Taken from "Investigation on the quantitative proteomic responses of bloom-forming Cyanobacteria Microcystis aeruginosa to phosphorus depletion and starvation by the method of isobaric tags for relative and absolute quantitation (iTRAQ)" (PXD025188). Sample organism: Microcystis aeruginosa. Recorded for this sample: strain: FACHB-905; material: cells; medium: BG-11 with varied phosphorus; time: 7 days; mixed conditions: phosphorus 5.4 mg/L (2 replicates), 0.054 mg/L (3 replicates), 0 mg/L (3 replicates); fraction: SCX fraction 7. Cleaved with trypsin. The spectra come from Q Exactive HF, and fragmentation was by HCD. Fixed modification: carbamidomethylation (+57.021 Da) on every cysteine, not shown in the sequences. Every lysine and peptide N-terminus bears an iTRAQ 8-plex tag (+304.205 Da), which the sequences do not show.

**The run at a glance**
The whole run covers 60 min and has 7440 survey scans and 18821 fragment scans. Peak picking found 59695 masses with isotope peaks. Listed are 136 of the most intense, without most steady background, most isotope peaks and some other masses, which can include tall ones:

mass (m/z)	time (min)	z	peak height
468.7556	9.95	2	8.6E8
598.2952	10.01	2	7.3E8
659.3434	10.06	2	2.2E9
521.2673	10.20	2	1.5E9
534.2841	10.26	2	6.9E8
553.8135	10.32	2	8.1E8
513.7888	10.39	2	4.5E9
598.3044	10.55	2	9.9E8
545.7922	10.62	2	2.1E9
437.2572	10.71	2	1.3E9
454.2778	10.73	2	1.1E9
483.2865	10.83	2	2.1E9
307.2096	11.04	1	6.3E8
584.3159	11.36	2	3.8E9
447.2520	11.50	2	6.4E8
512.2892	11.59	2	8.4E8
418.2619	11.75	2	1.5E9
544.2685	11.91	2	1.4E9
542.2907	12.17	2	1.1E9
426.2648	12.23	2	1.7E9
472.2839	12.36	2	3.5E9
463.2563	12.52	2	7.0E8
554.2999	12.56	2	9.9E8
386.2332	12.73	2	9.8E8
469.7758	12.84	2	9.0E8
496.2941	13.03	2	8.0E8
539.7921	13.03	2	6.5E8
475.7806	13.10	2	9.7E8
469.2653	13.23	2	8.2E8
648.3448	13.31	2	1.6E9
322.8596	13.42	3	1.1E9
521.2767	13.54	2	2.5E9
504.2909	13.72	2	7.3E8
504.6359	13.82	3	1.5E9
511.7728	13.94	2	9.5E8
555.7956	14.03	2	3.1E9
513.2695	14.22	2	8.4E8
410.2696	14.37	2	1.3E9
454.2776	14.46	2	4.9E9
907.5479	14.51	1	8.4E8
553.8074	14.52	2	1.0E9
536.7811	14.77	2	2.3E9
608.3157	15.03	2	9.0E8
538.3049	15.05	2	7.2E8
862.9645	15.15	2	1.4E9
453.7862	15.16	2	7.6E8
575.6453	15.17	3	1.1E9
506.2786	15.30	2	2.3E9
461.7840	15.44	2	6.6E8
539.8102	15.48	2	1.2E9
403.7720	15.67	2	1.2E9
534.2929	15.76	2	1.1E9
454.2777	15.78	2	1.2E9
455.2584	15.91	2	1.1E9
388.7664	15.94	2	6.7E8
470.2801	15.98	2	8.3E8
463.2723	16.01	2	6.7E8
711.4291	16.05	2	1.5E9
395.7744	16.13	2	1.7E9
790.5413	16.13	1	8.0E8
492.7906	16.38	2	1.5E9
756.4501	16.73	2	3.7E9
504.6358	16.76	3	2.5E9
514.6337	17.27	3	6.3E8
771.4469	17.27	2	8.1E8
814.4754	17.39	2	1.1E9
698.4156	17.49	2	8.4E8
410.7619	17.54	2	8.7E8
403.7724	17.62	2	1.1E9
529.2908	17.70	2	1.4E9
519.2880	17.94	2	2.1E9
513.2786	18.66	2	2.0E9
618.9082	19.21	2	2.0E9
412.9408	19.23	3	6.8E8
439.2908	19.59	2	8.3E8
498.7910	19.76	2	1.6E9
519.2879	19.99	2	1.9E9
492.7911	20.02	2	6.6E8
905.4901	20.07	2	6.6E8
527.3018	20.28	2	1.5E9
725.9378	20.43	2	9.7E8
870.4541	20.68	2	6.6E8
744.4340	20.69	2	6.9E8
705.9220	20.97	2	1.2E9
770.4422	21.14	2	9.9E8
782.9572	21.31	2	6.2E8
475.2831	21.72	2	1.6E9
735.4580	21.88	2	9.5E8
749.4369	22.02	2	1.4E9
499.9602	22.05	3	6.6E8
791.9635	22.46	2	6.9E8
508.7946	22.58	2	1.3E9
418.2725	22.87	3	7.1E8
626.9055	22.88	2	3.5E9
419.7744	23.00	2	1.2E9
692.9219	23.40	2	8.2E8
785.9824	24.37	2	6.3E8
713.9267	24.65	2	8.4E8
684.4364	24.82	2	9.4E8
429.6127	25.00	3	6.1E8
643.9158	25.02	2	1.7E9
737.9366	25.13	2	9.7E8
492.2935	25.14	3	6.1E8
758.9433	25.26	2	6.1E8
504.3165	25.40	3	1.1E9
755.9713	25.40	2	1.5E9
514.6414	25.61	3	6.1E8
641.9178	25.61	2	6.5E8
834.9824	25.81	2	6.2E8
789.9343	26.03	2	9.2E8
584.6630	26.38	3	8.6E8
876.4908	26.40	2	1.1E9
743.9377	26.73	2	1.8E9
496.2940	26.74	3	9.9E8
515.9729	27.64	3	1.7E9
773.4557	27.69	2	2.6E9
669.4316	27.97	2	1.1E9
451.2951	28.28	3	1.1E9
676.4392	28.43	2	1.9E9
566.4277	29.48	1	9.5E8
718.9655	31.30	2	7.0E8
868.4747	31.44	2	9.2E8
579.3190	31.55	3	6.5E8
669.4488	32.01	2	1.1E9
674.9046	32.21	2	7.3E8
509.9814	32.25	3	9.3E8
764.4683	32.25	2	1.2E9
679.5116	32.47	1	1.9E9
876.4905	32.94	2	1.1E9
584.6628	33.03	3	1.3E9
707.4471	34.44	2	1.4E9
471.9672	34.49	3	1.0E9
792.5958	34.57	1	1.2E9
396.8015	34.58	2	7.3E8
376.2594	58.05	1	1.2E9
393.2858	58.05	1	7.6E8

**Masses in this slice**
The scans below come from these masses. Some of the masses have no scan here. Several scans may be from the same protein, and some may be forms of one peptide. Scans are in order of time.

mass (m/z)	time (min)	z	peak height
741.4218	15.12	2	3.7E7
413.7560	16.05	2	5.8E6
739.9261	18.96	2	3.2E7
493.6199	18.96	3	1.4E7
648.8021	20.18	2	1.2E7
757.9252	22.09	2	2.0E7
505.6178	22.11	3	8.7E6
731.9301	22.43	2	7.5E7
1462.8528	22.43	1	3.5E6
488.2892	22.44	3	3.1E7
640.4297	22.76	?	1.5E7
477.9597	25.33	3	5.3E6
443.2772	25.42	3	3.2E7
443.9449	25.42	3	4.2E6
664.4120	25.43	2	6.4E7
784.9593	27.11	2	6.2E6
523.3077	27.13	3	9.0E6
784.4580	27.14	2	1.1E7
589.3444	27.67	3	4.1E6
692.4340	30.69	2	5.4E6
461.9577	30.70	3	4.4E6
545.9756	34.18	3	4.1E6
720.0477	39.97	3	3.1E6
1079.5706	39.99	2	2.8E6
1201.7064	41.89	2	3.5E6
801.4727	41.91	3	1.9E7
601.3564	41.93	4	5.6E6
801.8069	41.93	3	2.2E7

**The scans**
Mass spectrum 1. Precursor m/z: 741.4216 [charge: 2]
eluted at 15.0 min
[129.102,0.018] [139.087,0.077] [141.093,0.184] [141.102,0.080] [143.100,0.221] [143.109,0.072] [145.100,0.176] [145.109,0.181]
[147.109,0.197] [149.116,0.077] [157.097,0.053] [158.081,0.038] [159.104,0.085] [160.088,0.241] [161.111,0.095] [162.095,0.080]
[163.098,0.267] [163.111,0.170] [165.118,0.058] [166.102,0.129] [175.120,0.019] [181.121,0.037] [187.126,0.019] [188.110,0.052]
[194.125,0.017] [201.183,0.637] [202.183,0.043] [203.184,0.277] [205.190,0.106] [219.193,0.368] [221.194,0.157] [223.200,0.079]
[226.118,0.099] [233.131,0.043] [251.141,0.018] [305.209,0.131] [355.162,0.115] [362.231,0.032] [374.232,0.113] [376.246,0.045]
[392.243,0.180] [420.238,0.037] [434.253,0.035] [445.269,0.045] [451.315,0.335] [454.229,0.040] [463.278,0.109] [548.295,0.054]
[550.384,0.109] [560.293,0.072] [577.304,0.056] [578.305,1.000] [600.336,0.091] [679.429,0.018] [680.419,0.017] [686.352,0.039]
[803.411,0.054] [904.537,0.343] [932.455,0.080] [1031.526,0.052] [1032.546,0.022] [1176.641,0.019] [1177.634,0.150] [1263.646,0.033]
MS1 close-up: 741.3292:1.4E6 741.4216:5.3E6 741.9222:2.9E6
Suggested sequence: SADPQEVK
Conf.: 99%
Source protein: Flavoprotein (MAE_01310, B0JRA8)
Matched peaks: y_1 451.315; y_2 550.384; y_3 679.429; y_5 904.537; b_1 392.243; b_2 463.278; b_3 578.305; b_5 803.411; b_6 932.455; b_7 1031.526; b_2-H2O 445.269; b_3-H2O 560.293; internal PQE 355.162; internal PQEV 454.229; tag ion 305.209

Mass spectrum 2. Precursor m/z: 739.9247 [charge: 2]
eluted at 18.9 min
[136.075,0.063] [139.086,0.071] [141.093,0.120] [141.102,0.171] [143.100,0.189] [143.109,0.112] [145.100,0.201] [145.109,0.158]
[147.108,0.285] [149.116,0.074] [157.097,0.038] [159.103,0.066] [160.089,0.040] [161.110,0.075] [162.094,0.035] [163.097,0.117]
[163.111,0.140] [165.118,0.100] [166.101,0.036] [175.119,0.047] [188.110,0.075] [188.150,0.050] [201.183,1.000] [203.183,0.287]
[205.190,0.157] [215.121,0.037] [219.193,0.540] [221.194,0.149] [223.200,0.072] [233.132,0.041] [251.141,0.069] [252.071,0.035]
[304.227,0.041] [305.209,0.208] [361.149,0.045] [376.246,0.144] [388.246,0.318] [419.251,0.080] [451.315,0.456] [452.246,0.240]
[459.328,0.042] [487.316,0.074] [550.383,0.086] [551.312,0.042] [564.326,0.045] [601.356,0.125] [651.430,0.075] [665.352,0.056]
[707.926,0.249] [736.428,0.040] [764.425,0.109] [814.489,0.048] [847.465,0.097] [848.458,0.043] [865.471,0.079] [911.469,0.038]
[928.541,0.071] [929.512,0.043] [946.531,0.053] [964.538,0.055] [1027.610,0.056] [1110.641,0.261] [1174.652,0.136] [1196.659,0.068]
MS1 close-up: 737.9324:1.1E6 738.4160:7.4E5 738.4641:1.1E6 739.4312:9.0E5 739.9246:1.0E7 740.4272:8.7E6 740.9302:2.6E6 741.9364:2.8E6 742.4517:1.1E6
Suggested sequence: M[Oxidation]VNYTVK
Conf.: 99%
Source protein: Large ribosomal subunit protein uL4 (rplD, B0JI02)
Matched peaks: y_1 451.315; y_2 550.383; y_3 651.430; y_4 814.489; y_5 928.541; y_6 1027.610; b_1 452.246; b_2 551.312; b_3 665.352; b_2-CH4SO 487.316; b_3-CH4SO 601.356; b_4-CH4SO 764.425; b_5-CH4SO 865.471; b_6-CH4SO 964.538; precursor-CH4SO^2 707.926; Y immonium 136.075; tag ion 305.209

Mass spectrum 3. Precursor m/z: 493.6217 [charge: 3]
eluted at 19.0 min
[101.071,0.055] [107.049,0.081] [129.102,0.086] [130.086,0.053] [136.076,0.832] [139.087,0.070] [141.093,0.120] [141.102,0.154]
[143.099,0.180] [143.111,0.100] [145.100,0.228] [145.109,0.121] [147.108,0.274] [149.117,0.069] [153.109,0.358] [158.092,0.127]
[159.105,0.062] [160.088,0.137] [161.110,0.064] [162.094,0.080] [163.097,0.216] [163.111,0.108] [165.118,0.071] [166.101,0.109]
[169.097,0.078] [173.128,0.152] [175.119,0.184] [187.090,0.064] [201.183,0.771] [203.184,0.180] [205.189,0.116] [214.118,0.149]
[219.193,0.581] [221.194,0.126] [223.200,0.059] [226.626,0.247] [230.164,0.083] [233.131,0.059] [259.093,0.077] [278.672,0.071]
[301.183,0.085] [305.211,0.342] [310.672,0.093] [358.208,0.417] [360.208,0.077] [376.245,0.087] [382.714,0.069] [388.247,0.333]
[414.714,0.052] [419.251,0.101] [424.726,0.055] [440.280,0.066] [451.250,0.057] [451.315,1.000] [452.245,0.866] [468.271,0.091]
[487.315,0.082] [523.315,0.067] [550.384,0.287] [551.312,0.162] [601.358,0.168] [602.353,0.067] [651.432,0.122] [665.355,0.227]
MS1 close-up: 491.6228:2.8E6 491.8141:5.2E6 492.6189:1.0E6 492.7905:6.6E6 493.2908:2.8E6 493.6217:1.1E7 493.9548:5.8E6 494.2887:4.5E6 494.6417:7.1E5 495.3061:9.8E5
The same neutral mass as scan 2, in a different charge state and at about the same time. Shared peaks include scan 2's b_1, b_2, b_3, y_1, y_2 and y_3.
Suggested sequence: M[Oxidation]VNYTVK
Conf.: 99%
Source protein: Large ribosomal subunit protein uL4 (rplD, B0JI02)
Matched peaks: y_1 451.315; y_2 550.384; y_3 651.432; b_1 452.245; b_2 551.312; b_3 665.355; b_2-CH4SO 487.315; b_3-CH4SO 601.358; a_2 523.315; Y immonium 136.076; tag ion 305.211

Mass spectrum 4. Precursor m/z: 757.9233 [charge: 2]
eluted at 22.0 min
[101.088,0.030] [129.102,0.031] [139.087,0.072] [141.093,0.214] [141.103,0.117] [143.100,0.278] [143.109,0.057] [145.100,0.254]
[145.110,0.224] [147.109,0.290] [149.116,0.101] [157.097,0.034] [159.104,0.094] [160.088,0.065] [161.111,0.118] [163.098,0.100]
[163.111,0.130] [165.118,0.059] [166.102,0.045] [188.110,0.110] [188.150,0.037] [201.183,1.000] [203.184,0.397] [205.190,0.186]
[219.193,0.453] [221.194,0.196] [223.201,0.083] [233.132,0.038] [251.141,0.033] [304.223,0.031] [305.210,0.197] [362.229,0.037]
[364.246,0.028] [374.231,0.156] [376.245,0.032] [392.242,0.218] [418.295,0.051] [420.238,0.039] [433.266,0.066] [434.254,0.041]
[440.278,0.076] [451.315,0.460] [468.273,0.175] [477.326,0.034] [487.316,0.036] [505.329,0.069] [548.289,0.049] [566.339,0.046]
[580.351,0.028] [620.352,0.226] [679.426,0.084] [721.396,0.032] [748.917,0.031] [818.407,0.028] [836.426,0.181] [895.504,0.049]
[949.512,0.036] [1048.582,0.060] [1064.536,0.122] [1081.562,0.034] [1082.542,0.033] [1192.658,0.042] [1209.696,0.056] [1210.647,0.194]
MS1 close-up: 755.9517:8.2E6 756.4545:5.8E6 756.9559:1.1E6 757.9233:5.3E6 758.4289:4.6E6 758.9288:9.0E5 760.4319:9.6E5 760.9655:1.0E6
Suggested sequence: SLDTDLDK
Conf.: 99%
Source protein: Flavoprotein (MAE_01310, B0JRA8)
Matched peaks: y_1 451.315; y_2 566.339; y_3 679.426; y_5 895.504; b_1 392.242; b_2 505.329; b_3 620.352; b_4 721.396; b_5 836.426; b_6 949.512; b_7 1064.536; b_2-H2O 487.316; b_5-H2O 818.407; a_1 364.246; a_2 477.326; precursor-H2O^2 748.917; tag ion 305.210

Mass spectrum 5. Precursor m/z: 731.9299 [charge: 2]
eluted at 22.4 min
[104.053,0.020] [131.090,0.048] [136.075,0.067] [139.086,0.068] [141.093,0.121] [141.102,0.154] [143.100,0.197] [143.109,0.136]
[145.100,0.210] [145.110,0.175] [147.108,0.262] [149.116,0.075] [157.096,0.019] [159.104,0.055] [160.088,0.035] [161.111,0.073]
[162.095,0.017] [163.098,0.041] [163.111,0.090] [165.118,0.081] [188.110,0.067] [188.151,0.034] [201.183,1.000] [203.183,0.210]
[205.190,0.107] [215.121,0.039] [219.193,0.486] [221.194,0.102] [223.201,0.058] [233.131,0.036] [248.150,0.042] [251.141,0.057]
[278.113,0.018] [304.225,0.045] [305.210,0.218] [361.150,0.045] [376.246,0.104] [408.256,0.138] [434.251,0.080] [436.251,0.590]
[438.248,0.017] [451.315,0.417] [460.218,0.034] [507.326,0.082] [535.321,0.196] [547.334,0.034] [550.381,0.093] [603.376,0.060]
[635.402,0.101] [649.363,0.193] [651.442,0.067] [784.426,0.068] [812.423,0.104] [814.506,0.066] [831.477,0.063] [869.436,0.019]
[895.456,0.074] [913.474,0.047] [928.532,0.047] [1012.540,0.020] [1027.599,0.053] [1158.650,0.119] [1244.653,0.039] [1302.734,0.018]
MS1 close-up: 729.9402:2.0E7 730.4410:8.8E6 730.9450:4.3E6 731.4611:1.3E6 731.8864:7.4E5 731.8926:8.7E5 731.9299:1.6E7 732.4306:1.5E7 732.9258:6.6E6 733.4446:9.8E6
Relative to scan 2, this peptide measures about 15.99 Da lighter. Shared peaks include that scan's y_1, y_2, y_3, y_4, y_5 and y_6. Moved by the same mass: scan 2's b_1 to 436.251, b_2 to 535.321, b_3 to 649.363.
Suggested sequence: MVNYTVK
Conf.: 99%
Source protein: Large ribosomal subunit protein uL4 (rplD, B0JI02)
Matched peaks: y_1 451.315; y_2 550.381; y_3 651.442; y_4 814.506; y_5 928.532; y_6 1027.599; b_1 436.251; b_2 535.321; b_3 649.363; b_4 812.423; b_5 913.474; b_6 1012.540; b_5-H2O 895.456; a_1 408.256; a_2 507.326; a_4 784.426; M immonium 104.053; Y immonium 136.075; tag ion 305.210

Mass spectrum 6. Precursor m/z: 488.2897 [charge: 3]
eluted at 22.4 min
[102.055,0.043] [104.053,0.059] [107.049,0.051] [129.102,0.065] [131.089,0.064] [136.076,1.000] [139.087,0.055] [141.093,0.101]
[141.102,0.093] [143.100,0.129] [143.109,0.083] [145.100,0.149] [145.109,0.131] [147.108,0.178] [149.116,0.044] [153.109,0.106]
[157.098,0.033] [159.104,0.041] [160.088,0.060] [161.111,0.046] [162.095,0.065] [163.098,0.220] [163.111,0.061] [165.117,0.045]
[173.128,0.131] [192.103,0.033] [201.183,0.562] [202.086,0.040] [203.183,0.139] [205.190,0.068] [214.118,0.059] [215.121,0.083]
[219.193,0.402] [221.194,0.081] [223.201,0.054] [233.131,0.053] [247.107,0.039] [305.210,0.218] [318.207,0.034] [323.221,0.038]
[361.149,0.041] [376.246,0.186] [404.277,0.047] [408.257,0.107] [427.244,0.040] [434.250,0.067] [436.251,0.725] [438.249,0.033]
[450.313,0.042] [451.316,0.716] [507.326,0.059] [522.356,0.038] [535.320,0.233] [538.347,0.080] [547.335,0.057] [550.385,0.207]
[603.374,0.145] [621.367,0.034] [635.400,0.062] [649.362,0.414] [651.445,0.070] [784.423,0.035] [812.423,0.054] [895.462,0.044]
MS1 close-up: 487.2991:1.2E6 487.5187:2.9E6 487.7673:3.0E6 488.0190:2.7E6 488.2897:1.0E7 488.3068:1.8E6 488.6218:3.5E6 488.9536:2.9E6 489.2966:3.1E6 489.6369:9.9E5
Same neutral mass as scan 5, in a different charge state and at about the same time. The peaks in common include scan 5's b_1, b_2, b_3, b_4, y_1 and y_2.
Suggested sequence: MVNYTVK
Conf.: 98%
Source protein: Large ribosomal subunit protein uL4 (rplD, B0JI02)
Matched peaks: y_1 451.316; y_2 550.385; b_1 436.251; b_2 535.320; b_3 649.362; b_4 812.423; b_5-H2O 895.462; a_1 408.257; a_2 507.326; a_3 621.367; internal VN 214.118; M immonium 104.053; Y immonium 136.076; tag ion 305.210

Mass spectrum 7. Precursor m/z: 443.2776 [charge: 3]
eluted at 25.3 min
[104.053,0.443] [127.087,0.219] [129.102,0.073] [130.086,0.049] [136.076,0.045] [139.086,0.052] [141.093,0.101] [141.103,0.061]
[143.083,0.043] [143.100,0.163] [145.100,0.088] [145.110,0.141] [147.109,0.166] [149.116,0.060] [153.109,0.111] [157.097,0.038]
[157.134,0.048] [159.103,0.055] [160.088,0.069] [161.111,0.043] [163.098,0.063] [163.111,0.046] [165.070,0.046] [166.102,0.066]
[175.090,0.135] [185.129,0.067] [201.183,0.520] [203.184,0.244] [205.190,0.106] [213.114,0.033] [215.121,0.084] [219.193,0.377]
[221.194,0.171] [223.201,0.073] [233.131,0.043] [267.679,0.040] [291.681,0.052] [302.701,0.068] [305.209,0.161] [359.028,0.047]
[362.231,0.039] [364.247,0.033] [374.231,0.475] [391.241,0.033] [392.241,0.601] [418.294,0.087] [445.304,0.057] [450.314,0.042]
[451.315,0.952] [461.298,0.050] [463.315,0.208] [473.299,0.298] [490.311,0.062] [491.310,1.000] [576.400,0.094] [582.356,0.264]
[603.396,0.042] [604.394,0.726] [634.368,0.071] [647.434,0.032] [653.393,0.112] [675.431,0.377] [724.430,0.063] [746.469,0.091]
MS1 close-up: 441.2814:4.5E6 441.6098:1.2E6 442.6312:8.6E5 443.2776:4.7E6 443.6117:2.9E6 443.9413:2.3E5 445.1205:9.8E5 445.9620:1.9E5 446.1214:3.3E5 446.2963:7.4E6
Suggested sequence: SVLAAMK
Conf.: 99%
Source protein: Flavoprotein (MAE_01310, B0JRA8)
Matched peaks: y_1 451.315; y_2 582.356; y_2^2 291.681; y_3 653.393; y_4 724.430; b_1 392.241; b_2 491.310; b_3 604.394; b_4 675.431; b_5 746.469; b_2-H2O 473.299; a_1 364.247; a_2 463.315; a_3 576.400; a_4 647.434; internal LA-CO 157.134; internal LA 185.129; M immonium 104.053; tag ion 305.209

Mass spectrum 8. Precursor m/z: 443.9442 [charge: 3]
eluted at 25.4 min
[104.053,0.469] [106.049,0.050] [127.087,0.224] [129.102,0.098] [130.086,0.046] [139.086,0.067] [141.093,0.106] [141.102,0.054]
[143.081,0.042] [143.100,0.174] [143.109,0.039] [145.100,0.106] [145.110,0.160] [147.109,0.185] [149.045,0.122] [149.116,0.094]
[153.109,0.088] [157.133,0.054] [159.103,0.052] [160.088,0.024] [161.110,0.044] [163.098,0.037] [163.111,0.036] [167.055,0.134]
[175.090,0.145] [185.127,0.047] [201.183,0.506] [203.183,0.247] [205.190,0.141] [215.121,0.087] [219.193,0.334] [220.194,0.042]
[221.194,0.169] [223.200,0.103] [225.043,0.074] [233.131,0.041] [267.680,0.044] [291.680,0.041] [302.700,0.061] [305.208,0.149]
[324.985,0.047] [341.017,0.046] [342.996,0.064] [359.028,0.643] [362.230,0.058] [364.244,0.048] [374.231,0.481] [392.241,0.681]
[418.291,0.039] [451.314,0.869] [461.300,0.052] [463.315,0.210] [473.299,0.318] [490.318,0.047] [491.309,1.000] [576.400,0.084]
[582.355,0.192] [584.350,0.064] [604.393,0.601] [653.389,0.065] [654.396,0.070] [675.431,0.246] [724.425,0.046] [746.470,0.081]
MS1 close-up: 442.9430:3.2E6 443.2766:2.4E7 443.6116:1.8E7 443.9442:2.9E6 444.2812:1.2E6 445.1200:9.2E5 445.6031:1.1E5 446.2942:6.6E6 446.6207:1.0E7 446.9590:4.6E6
Suggested sequence: SVLAAMK as its M+2 isotope
Conf.: 99%
Source protein: Flavoprotein (MAE_01310, B0JRA8)
Matched peaks: y_1 451.314; y_2 582.355; y_2^2 291.680; y_3 653.389; y_4 724.425; b_1 392.241; b_2 491.309; b_3 604.393; b_4 675.431; b_5 746.470; b_2-H2O 473.299; a_1 364.244; a_2 463.315; a_3 576.400; internal AA 143.081; internal LA-CO 157.133; internal LA 185.127; M immonium 104.053; tag ion 305.208; y_3 13C 654.396

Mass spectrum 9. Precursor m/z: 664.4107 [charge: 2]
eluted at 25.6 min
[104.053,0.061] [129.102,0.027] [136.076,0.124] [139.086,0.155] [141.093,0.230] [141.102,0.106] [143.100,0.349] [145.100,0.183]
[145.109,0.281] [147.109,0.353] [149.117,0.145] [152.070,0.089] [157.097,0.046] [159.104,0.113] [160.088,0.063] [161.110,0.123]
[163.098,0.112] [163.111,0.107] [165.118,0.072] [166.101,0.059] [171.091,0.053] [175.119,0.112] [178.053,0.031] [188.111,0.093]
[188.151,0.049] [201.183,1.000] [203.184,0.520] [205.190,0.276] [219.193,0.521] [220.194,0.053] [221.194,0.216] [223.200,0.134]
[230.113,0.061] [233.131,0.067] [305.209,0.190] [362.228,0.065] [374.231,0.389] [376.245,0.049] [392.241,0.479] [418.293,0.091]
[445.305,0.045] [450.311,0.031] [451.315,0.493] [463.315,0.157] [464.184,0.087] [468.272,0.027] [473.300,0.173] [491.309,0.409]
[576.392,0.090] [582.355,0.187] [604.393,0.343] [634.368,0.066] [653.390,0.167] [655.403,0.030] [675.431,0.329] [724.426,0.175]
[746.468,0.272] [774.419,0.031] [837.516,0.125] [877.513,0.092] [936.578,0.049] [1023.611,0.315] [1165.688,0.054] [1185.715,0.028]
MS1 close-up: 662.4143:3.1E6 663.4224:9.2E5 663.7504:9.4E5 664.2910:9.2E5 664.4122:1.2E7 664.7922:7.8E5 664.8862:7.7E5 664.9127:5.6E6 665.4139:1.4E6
Same neutral mass as scan 7, at another charge and at about the same time. The peaks in common include scan 7's b_2, b_3, b_4, b_5, y_1, y_2, y_3 and y_4.
Suggested sequence: SVLAAMK
Conf.: 99%
Source protein: Flavoprotein (MAE_01310, B0JRA8)
Matched peaks: y_1 451.315; y_2 582.355; y_3 653.390; y_4 724.426; y_5 837.516; y_6 936.578; b_1 392.241; b_2 491.309; b_3 604.393; b_4 675.431; b_5 746.468; b_6 877.513; b_2-H2O 473.300; a_2 463.315; a_3 576.392; precursor-H2O^2 655.403; M immonium 104.053; tag ion 305.209

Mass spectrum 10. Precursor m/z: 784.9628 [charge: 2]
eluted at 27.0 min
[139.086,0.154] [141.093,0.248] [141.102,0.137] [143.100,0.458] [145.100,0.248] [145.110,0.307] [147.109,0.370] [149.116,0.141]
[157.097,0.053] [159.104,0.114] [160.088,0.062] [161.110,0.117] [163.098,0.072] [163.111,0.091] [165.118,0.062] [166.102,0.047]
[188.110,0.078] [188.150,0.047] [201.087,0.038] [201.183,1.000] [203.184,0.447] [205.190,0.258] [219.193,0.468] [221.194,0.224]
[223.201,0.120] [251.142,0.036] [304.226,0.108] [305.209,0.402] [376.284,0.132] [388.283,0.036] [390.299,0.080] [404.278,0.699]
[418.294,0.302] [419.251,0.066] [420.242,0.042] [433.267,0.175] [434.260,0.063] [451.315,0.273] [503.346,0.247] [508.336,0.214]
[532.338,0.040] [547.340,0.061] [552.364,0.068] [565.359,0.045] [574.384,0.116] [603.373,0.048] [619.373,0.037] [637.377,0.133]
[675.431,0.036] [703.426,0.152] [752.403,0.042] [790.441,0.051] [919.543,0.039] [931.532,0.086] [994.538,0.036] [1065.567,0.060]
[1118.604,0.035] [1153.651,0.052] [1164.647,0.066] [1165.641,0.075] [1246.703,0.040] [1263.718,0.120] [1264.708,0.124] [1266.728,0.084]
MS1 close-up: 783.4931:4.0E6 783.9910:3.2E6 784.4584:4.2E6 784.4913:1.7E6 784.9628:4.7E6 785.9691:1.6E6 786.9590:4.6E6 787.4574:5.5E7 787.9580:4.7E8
Suggested sequence: VVAELDEGK as its M+1 isotope
Conf.: 99%
Source protein: 3-hydroxyisobutyrate dehydrogenase (MAE_39960, B0JQU9)
Matched peaks: y_1 451.315; y_2 508.336; y_3 637.377; y_4 752.403; y_6 994.538; y_7 1065.567; b_1 404.278; b_2 503.346; b_3 574.384; b_4 703.426; b_6 931.532; y_3-H2O 619.373; a_1 376.284; a_4 675.431; tag ion 305.209

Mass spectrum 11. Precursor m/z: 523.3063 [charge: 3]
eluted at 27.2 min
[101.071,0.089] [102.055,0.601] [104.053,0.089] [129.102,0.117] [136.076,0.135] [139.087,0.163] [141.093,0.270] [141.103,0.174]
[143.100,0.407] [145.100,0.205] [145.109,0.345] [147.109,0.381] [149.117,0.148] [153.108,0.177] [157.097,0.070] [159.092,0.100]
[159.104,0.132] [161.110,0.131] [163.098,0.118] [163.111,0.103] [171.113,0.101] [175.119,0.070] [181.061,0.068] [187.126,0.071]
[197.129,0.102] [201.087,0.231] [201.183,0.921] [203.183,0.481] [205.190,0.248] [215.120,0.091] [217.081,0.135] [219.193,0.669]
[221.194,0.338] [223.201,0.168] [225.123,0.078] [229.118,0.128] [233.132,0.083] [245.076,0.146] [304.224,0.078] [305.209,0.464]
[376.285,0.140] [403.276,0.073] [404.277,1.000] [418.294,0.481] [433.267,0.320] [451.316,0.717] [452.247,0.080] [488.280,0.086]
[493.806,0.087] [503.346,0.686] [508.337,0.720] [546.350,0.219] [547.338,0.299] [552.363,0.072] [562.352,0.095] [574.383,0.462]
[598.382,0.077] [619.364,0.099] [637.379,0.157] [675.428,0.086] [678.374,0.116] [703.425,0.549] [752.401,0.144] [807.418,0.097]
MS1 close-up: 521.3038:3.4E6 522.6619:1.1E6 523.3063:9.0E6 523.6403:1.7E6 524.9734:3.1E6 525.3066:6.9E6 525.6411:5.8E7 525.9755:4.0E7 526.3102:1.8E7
Suggested sequence: VVAELDEGK
Conf.: 99%
Source protein: 3-hydroxyisobutyrate dehydrogenase (MAE_39960, B0JQU9)
Matched peaks: y_1 451.316; y_2 508.337; y_3 637.379; y_4 752.401; b_1 404.277; b_2 503.346; b_3 574.383; b_4 703.425; y_3-H2O 619.364; a_1 376.285; a_4 675.428; E immonium 102.055; tag ion 305.209

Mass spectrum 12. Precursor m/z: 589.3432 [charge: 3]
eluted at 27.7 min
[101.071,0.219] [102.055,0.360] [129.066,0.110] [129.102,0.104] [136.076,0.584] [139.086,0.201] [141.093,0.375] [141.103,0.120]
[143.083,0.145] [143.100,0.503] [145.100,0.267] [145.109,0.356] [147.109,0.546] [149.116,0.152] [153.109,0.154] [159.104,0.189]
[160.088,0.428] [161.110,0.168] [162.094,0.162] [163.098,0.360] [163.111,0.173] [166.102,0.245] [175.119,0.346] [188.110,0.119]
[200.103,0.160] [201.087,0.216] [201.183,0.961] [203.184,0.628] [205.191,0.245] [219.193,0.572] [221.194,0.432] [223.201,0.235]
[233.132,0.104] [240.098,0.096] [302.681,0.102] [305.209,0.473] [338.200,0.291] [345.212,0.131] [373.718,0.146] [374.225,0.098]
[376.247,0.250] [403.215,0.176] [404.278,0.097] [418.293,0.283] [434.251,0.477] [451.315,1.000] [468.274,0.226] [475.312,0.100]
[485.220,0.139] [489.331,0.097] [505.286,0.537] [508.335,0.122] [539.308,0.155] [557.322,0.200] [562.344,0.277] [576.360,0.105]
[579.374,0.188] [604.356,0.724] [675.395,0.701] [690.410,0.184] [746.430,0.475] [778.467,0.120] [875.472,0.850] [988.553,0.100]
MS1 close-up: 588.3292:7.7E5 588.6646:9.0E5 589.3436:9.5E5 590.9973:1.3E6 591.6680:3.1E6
Suggested sequence: EAVAAEIAQQK
Conf.: 99%
Source protein: ATP synthase subunit b' (atpF2, B0JWU8)
Matched peaks: y_1 451.315; y_2 579.374; y_4 778.467; b_1 434.251; b_2 505.286; b_3 604.356; b_4 675.395; b_5 746.430; b_6 875.472; b_7 988.553; y_2-NH3 562.344; y_3-NH3 690.410; a_3 576.360; Q immonium 101.071; E immonium 102.055; tag ion 305.209

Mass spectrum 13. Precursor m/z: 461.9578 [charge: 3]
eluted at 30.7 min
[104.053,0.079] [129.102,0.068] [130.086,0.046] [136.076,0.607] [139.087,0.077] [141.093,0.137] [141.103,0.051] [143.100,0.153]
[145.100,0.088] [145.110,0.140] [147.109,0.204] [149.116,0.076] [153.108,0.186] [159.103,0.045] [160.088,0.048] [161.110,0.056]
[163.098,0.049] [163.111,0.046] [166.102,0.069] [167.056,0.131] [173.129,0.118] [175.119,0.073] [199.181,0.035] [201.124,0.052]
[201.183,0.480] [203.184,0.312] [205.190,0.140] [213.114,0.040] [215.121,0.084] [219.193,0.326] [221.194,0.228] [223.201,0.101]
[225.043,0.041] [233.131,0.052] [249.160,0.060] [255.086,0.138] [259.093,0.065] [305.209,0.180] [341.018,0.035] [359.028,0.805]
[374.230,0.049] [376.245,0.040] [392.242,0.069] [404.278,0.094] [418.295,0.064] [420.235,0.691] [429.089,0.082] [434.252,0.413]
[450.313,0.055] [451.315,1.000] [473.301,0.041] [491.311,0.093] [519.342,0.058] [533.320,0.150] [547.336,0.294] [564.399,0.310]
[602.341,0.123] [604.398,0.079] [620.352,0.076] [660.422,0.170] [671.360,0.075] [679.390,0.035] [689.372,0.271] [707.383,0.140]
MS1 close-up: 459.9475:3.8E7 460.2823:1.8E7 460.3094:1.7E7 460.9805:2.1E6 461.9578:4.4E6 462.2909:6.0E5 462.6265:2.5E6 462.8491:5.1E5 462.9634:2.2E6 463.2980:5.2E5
Suggested sequence: DISSLLK
Conf.: 95%
Source protein: Polymerase beta nucleotidyltransferase domain-containing protein (MAE_30650, B0JKU8)
Matched peaks: y_1 451.315; y_2 564.399; b_1 420.235; b_2 533.320; b_3 620.352; b_4 707.383; b_3-H2O 602.341; b_4-H2O 689.372; a_1 392.242; a_4 679.390; tag ion 305.209

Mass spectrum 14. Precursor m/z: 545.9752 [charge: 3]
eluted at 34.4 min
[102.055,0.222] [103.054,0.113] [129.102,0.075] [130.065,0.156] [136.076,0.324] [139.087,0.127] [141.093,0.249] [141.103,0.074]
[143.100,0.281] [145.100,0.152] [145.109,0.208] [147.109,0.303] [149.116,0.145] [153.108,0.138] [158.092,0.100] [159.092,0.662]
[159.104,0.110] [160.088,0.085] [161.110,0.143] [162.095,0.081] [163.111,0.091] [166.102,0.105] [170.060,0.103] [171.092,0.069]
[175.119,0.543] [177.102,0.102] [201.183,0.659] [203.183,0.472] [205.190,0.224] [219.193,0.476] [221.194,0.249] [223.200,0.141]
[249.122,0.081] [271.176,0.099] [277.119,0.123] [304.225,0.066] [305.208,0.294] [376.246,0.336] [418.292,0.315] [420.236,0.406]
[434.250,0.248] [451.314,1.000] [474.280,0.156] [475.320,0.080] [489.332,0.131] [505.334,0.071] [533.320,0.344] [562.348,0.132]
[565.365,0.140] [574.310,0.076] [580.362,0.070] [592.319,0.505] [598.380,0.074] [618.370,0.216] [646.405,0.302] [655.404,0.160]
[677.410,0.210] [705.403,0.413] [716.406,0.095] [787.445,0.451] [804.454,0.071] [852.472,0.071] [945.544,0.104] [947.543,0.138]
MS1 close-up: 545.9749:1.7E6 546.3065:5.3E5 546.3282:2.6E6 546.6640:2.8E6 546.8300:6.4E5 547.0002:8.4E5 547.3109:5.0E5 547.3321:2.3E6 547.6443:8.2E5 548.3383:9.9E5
Suggested sequence: ETGIFEGFK
Conf.: 95%
Source protein: Polymerase beta nucleotidyltransferase domain-containing protein (MAE_30650, B0JKU8)
Matched peaks: y_1 451.314; y_2 598.380; y_3 655.404; b_1 434.250; b_3 592.319; b_4 705.403; b_5 852.472; b_3-H2O 574.310; a_4 677.410; E immonium 102.055; tag ion 305.208

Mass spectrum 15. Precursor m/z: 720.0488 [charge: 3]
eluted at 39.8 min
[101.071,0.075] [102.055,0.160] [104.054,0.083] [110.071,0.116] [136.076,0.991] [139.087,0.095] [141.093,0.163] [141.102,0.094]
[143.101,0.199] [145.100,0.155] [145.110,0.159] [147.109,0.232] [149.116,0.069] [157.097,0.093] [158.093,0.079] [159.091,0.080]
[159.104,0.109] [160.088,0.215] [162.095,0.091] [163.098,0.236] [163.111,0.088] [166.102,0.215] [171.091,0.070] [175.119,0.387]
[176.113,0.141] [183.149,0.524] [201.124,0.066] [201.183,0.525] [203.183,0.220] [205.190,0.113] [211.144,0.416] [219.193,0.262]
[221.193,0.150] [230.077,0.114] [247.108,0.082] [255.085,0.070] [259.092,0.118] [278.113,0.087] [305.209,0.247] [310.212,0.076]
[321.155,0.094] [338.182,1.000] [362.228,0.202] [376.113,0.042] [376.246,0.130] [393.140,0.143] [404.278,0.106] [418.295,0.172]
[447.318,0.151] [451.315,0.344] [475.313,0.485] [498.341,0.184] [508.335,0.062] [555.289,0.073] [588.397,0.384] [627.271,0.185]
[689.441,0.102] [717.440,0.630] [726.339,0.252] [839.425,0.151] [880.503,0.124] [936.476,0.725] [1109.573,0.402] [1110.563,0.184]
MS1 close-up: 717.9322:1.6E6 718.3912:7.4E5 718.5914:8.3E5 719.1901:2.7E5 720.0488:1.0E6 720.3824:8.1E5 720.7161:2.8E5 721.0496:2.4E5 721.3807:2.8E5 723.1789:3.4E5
Suggested sequence: GILEYNDLPLVSSDYR
Conf.: 99%
Source protein: Glyceraldehyde-3-phosphate dehydrogenase (MAE_25030, B0JHH3)
Matched peaks: y_1 175.119; y_2 338.182; y_5 627.271; y_6 726.339; y_7 839.425; y_8 936.476; b_1 362.228; b_2 475.313; b_3 588.397; b_4 717.440; b_5 880.503; b_7 1109.573; y_1-NH3 158.093; y_2-NH3 321.155; a_2 447.318; internal LP-CO 183.149; internal LP 211.144; internal ND 230.077; internal YN 278.113; internal PLV 310.212; internal YND 393.140; E immonium 102.055; Y immonium 136.076; tag ion 305.209

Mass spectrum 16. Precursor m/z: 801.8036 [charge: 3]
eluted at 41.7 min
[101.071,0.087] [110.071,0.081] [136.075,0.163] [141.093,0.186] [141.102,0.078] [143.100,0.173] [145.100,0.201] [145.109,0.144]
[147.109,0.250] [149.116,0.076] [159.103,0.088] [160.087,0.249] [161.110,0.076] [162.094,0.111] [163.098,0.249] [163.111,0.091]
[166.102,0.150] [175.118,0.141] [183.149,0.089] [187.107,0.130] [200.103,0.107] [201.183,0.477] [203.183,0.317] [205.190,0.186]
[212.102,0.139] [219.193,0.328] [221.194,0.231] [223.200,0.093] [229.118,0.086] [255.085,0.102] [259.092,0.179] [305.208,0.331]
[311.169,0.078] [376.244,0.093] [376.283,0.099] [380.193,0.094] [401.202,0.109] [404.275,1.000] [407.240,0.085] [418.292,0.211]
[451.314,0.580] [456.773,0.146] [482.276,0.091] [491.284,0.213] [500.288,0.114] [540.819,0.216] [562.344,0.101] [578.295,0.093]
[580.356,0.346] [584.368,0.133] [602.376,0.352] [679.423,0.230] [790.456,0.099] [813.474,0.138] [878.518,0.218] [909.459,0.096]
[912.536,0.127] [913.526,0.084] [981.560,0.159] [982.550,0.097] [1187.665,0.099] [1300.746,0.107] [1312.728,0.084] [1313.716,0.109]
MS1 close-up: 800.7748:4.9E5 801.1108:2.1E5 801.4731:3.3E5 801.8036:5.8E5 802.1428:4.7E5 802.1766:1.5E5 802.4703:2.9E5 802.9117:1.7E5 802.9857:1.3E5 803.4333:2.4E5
Suggested sequence: VPTPNVSVVDLVAQVEK as its M+1 isotope
Conf.: 99%
Source protein: Glyceraldehyde-3-phosphate dehydrogenase (MAE_25030, B0JHH3)
Matched peaks: y_1 451.314; y_2 580.356; y_3 679.423; y_5 878.518; b_1 404.275; b_3 602.376; b_5 813.474; b_6 912.536; b_10 1312.728; y_2-H2O 562.344; y_4-NH3 790.456; b_3-H2O 584.368; b_7-H2O 981.560; b_7-NH3 982.550; a_1 376.283; internal PNV 311.169; internal SVVD 401.202; Q immonium 101.071; tag ion 305.208

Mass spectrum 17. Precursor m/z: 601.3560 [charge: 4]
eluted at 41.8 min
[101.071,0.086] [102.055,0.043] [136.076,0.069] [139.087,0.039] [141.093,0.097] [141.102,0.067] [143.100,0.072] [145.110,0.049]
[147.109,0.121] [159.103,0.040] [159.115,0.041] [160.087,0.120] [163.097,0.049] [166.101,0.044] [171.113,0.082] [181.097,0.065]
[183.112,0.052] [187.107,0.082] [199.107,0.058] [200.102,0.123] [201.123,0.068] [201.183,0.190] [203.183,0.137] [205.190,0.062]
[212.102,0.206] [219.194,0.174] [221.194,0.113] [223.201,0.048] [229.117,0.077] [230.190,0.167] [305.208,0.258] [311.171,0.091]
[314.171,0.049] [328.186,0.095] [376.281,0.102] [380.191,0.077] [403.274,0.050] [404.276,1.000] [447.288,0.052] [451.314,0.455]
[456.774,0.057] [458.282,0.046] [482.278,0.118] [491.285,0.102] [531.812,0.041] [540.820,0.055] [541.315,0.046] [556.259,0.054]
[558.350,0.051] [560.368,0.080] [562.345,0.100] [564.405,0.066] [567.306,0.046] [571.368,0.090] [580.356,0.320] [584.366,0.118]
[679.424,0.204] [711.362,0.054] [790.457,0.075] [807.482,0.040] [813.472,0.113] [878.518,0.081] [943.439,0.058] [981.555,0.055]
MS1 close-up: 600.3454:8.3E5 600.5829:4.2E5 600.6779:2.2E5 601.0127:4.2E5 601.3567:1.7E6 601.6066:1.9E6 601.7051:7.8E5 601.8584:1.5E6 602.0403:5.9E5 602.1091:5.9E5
Suggested sequence: VPTPNVSVVDLVAQVEK
Conf.: 90%
Source protein: Glyceraldehyde-3-phosphate dehydrogenase (MAE_25030, B0JHH3)
Matched peaks: y_1 451.314; y_2 580.356; y_3 679.424; y_4 807.482; y_5 878.518; b_1 404.276; b_5 813.472; y_2-H2O 562.345; y_4-NH3 790.457; b_3-H2O 584.366; b_7-H2O 981.555; a_1 376.281; internal PNV 311.171; internal VVD 314.171; internal VDL 328.186; Q immonium 101.071; E immonium 102.055; tag ion 305.208

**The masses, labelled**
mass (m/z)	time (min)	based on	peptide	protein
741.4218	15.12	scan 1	SADPQEVK	Flavoprotein (B0JRA8)
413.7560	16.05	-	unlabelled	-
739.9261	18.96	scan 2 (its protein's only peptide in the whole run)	M[Oxidation]VNYTVK	rplD (rests on one peptide)
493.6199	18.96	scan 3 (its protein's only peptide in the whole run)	M[Oxidation]VNYTVK	rplD (rests on one peptide)
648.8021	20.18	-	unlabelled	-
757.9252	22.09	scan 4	SLDTDLDK	Flavoprotein (B0JRA8)
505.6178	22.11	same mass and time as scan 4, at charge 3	SLDTDLDK	Flavoprotein (B0JRA8)
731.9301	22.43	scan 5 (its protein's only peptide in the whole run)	MVNYTVK	rplD (rests on one peptide)
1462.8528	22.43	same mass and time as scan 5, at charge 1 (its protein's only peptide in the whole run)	MVNYTVK	rplD (rests on one peptide)
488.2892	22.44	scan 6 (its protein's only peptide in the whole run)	MVNYTVK	rplD (rests on one peptide)
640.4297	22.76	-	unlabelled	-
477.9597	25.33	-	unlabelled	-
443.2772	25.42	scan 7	SVLAAMK	Flavoprotein (B0JRA8)
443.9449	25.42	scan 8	SVLAAMK as its M+2 isotope	Flavoprotein (B0JRA8)
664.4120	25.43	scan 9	SVLAAMK	Flavoprotein (B0JRA8)
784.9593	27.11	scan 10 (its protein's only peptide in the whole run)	VVAELDEGK as its M+1 isotope	3-hydroxyisobutyrate dehydrogenase (B0JQU9) (rests on one peptide)
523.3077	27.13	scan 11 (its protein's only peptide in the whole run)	VVAELDEGK	3-hydroxyisobutyrate dehydrogenase (B0JQU9) (rests on one peptide)
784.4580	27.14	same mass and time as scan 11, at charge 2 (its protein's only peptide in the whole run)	VVAELDEGK	3-hydroxyisobutyrate dehydrogenase (B0JQU9) (rests on one peptide)
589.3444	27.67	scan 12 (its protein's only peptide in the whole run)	EAVAAEIAQQK	atpF2 (rests on one peptide)
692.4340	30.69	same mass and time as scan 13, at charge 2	DISSLLK	Polymerase beta nucleotidyltransferase domain-containing protein (B0JKU8)
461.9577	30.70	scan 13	DISSLLK	Polymerase beta nucleotidyltransferase domain-containing protein (B0JKU8)
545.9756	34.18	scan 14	ETGIFEGFK	Polymerase beta nucleotidyltransferase domain-containing protein (B0JKU8)
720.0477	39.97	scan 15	GILEYNDLPLVSSDYR	Glyceraldehyde-3-phosphate dehydrogenase (B0JHH3)
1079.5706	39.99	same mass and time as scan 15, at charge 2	GILEYNDLPLVSSDYR	Glyceraldehyde-3-phosphate dehydrogenase (B0JHH3)
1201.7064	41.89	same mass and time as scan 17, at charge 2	VPTPNVSVVDLVAQVEK	Glyceraldehyde-3-phosphate dehydrogenase (B0JHH3)
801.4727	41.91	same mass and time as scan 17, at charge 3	VPTPNVSVVDLVAQVEK	Glyceraldehyde-3-phosphate dehydrogenase (B0JHH3)
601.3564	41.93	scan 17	VPTPNVSVVDLVAQVEK	Glyceraldehyde-3-phosphate dehydrogenase (B0JHH3)
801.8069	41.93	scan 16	VPTPNVSVVDLVAQVEK as its M+1 isotope	Glyceraldehyde-3-phosphate dehydrogenase (B0JHH3)

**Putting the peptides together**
- Scans 1, 4, 7, 8 and 9: 3 peptides of Flavoprotein (MAE_01310, B0JRA8). These scans cover residues 214-220, 300-307 and 416-423 of its 574 residues.
- Scans 13 and 14: 2 peptides of Polymerase beta nucleotidyltransferase domain-containing protein (MAE_30650, B0JKU8). These scans cover residues 52-58 and 101-109 of its 139 residues.
- Scans 15, 16 and 17: 2 peptides of Glyceraldehyde-3-phosphate dehydrogenase (MAE_25030, B0JHH3). These scans cover residues 236-252 and 273-288 of its 338 residues.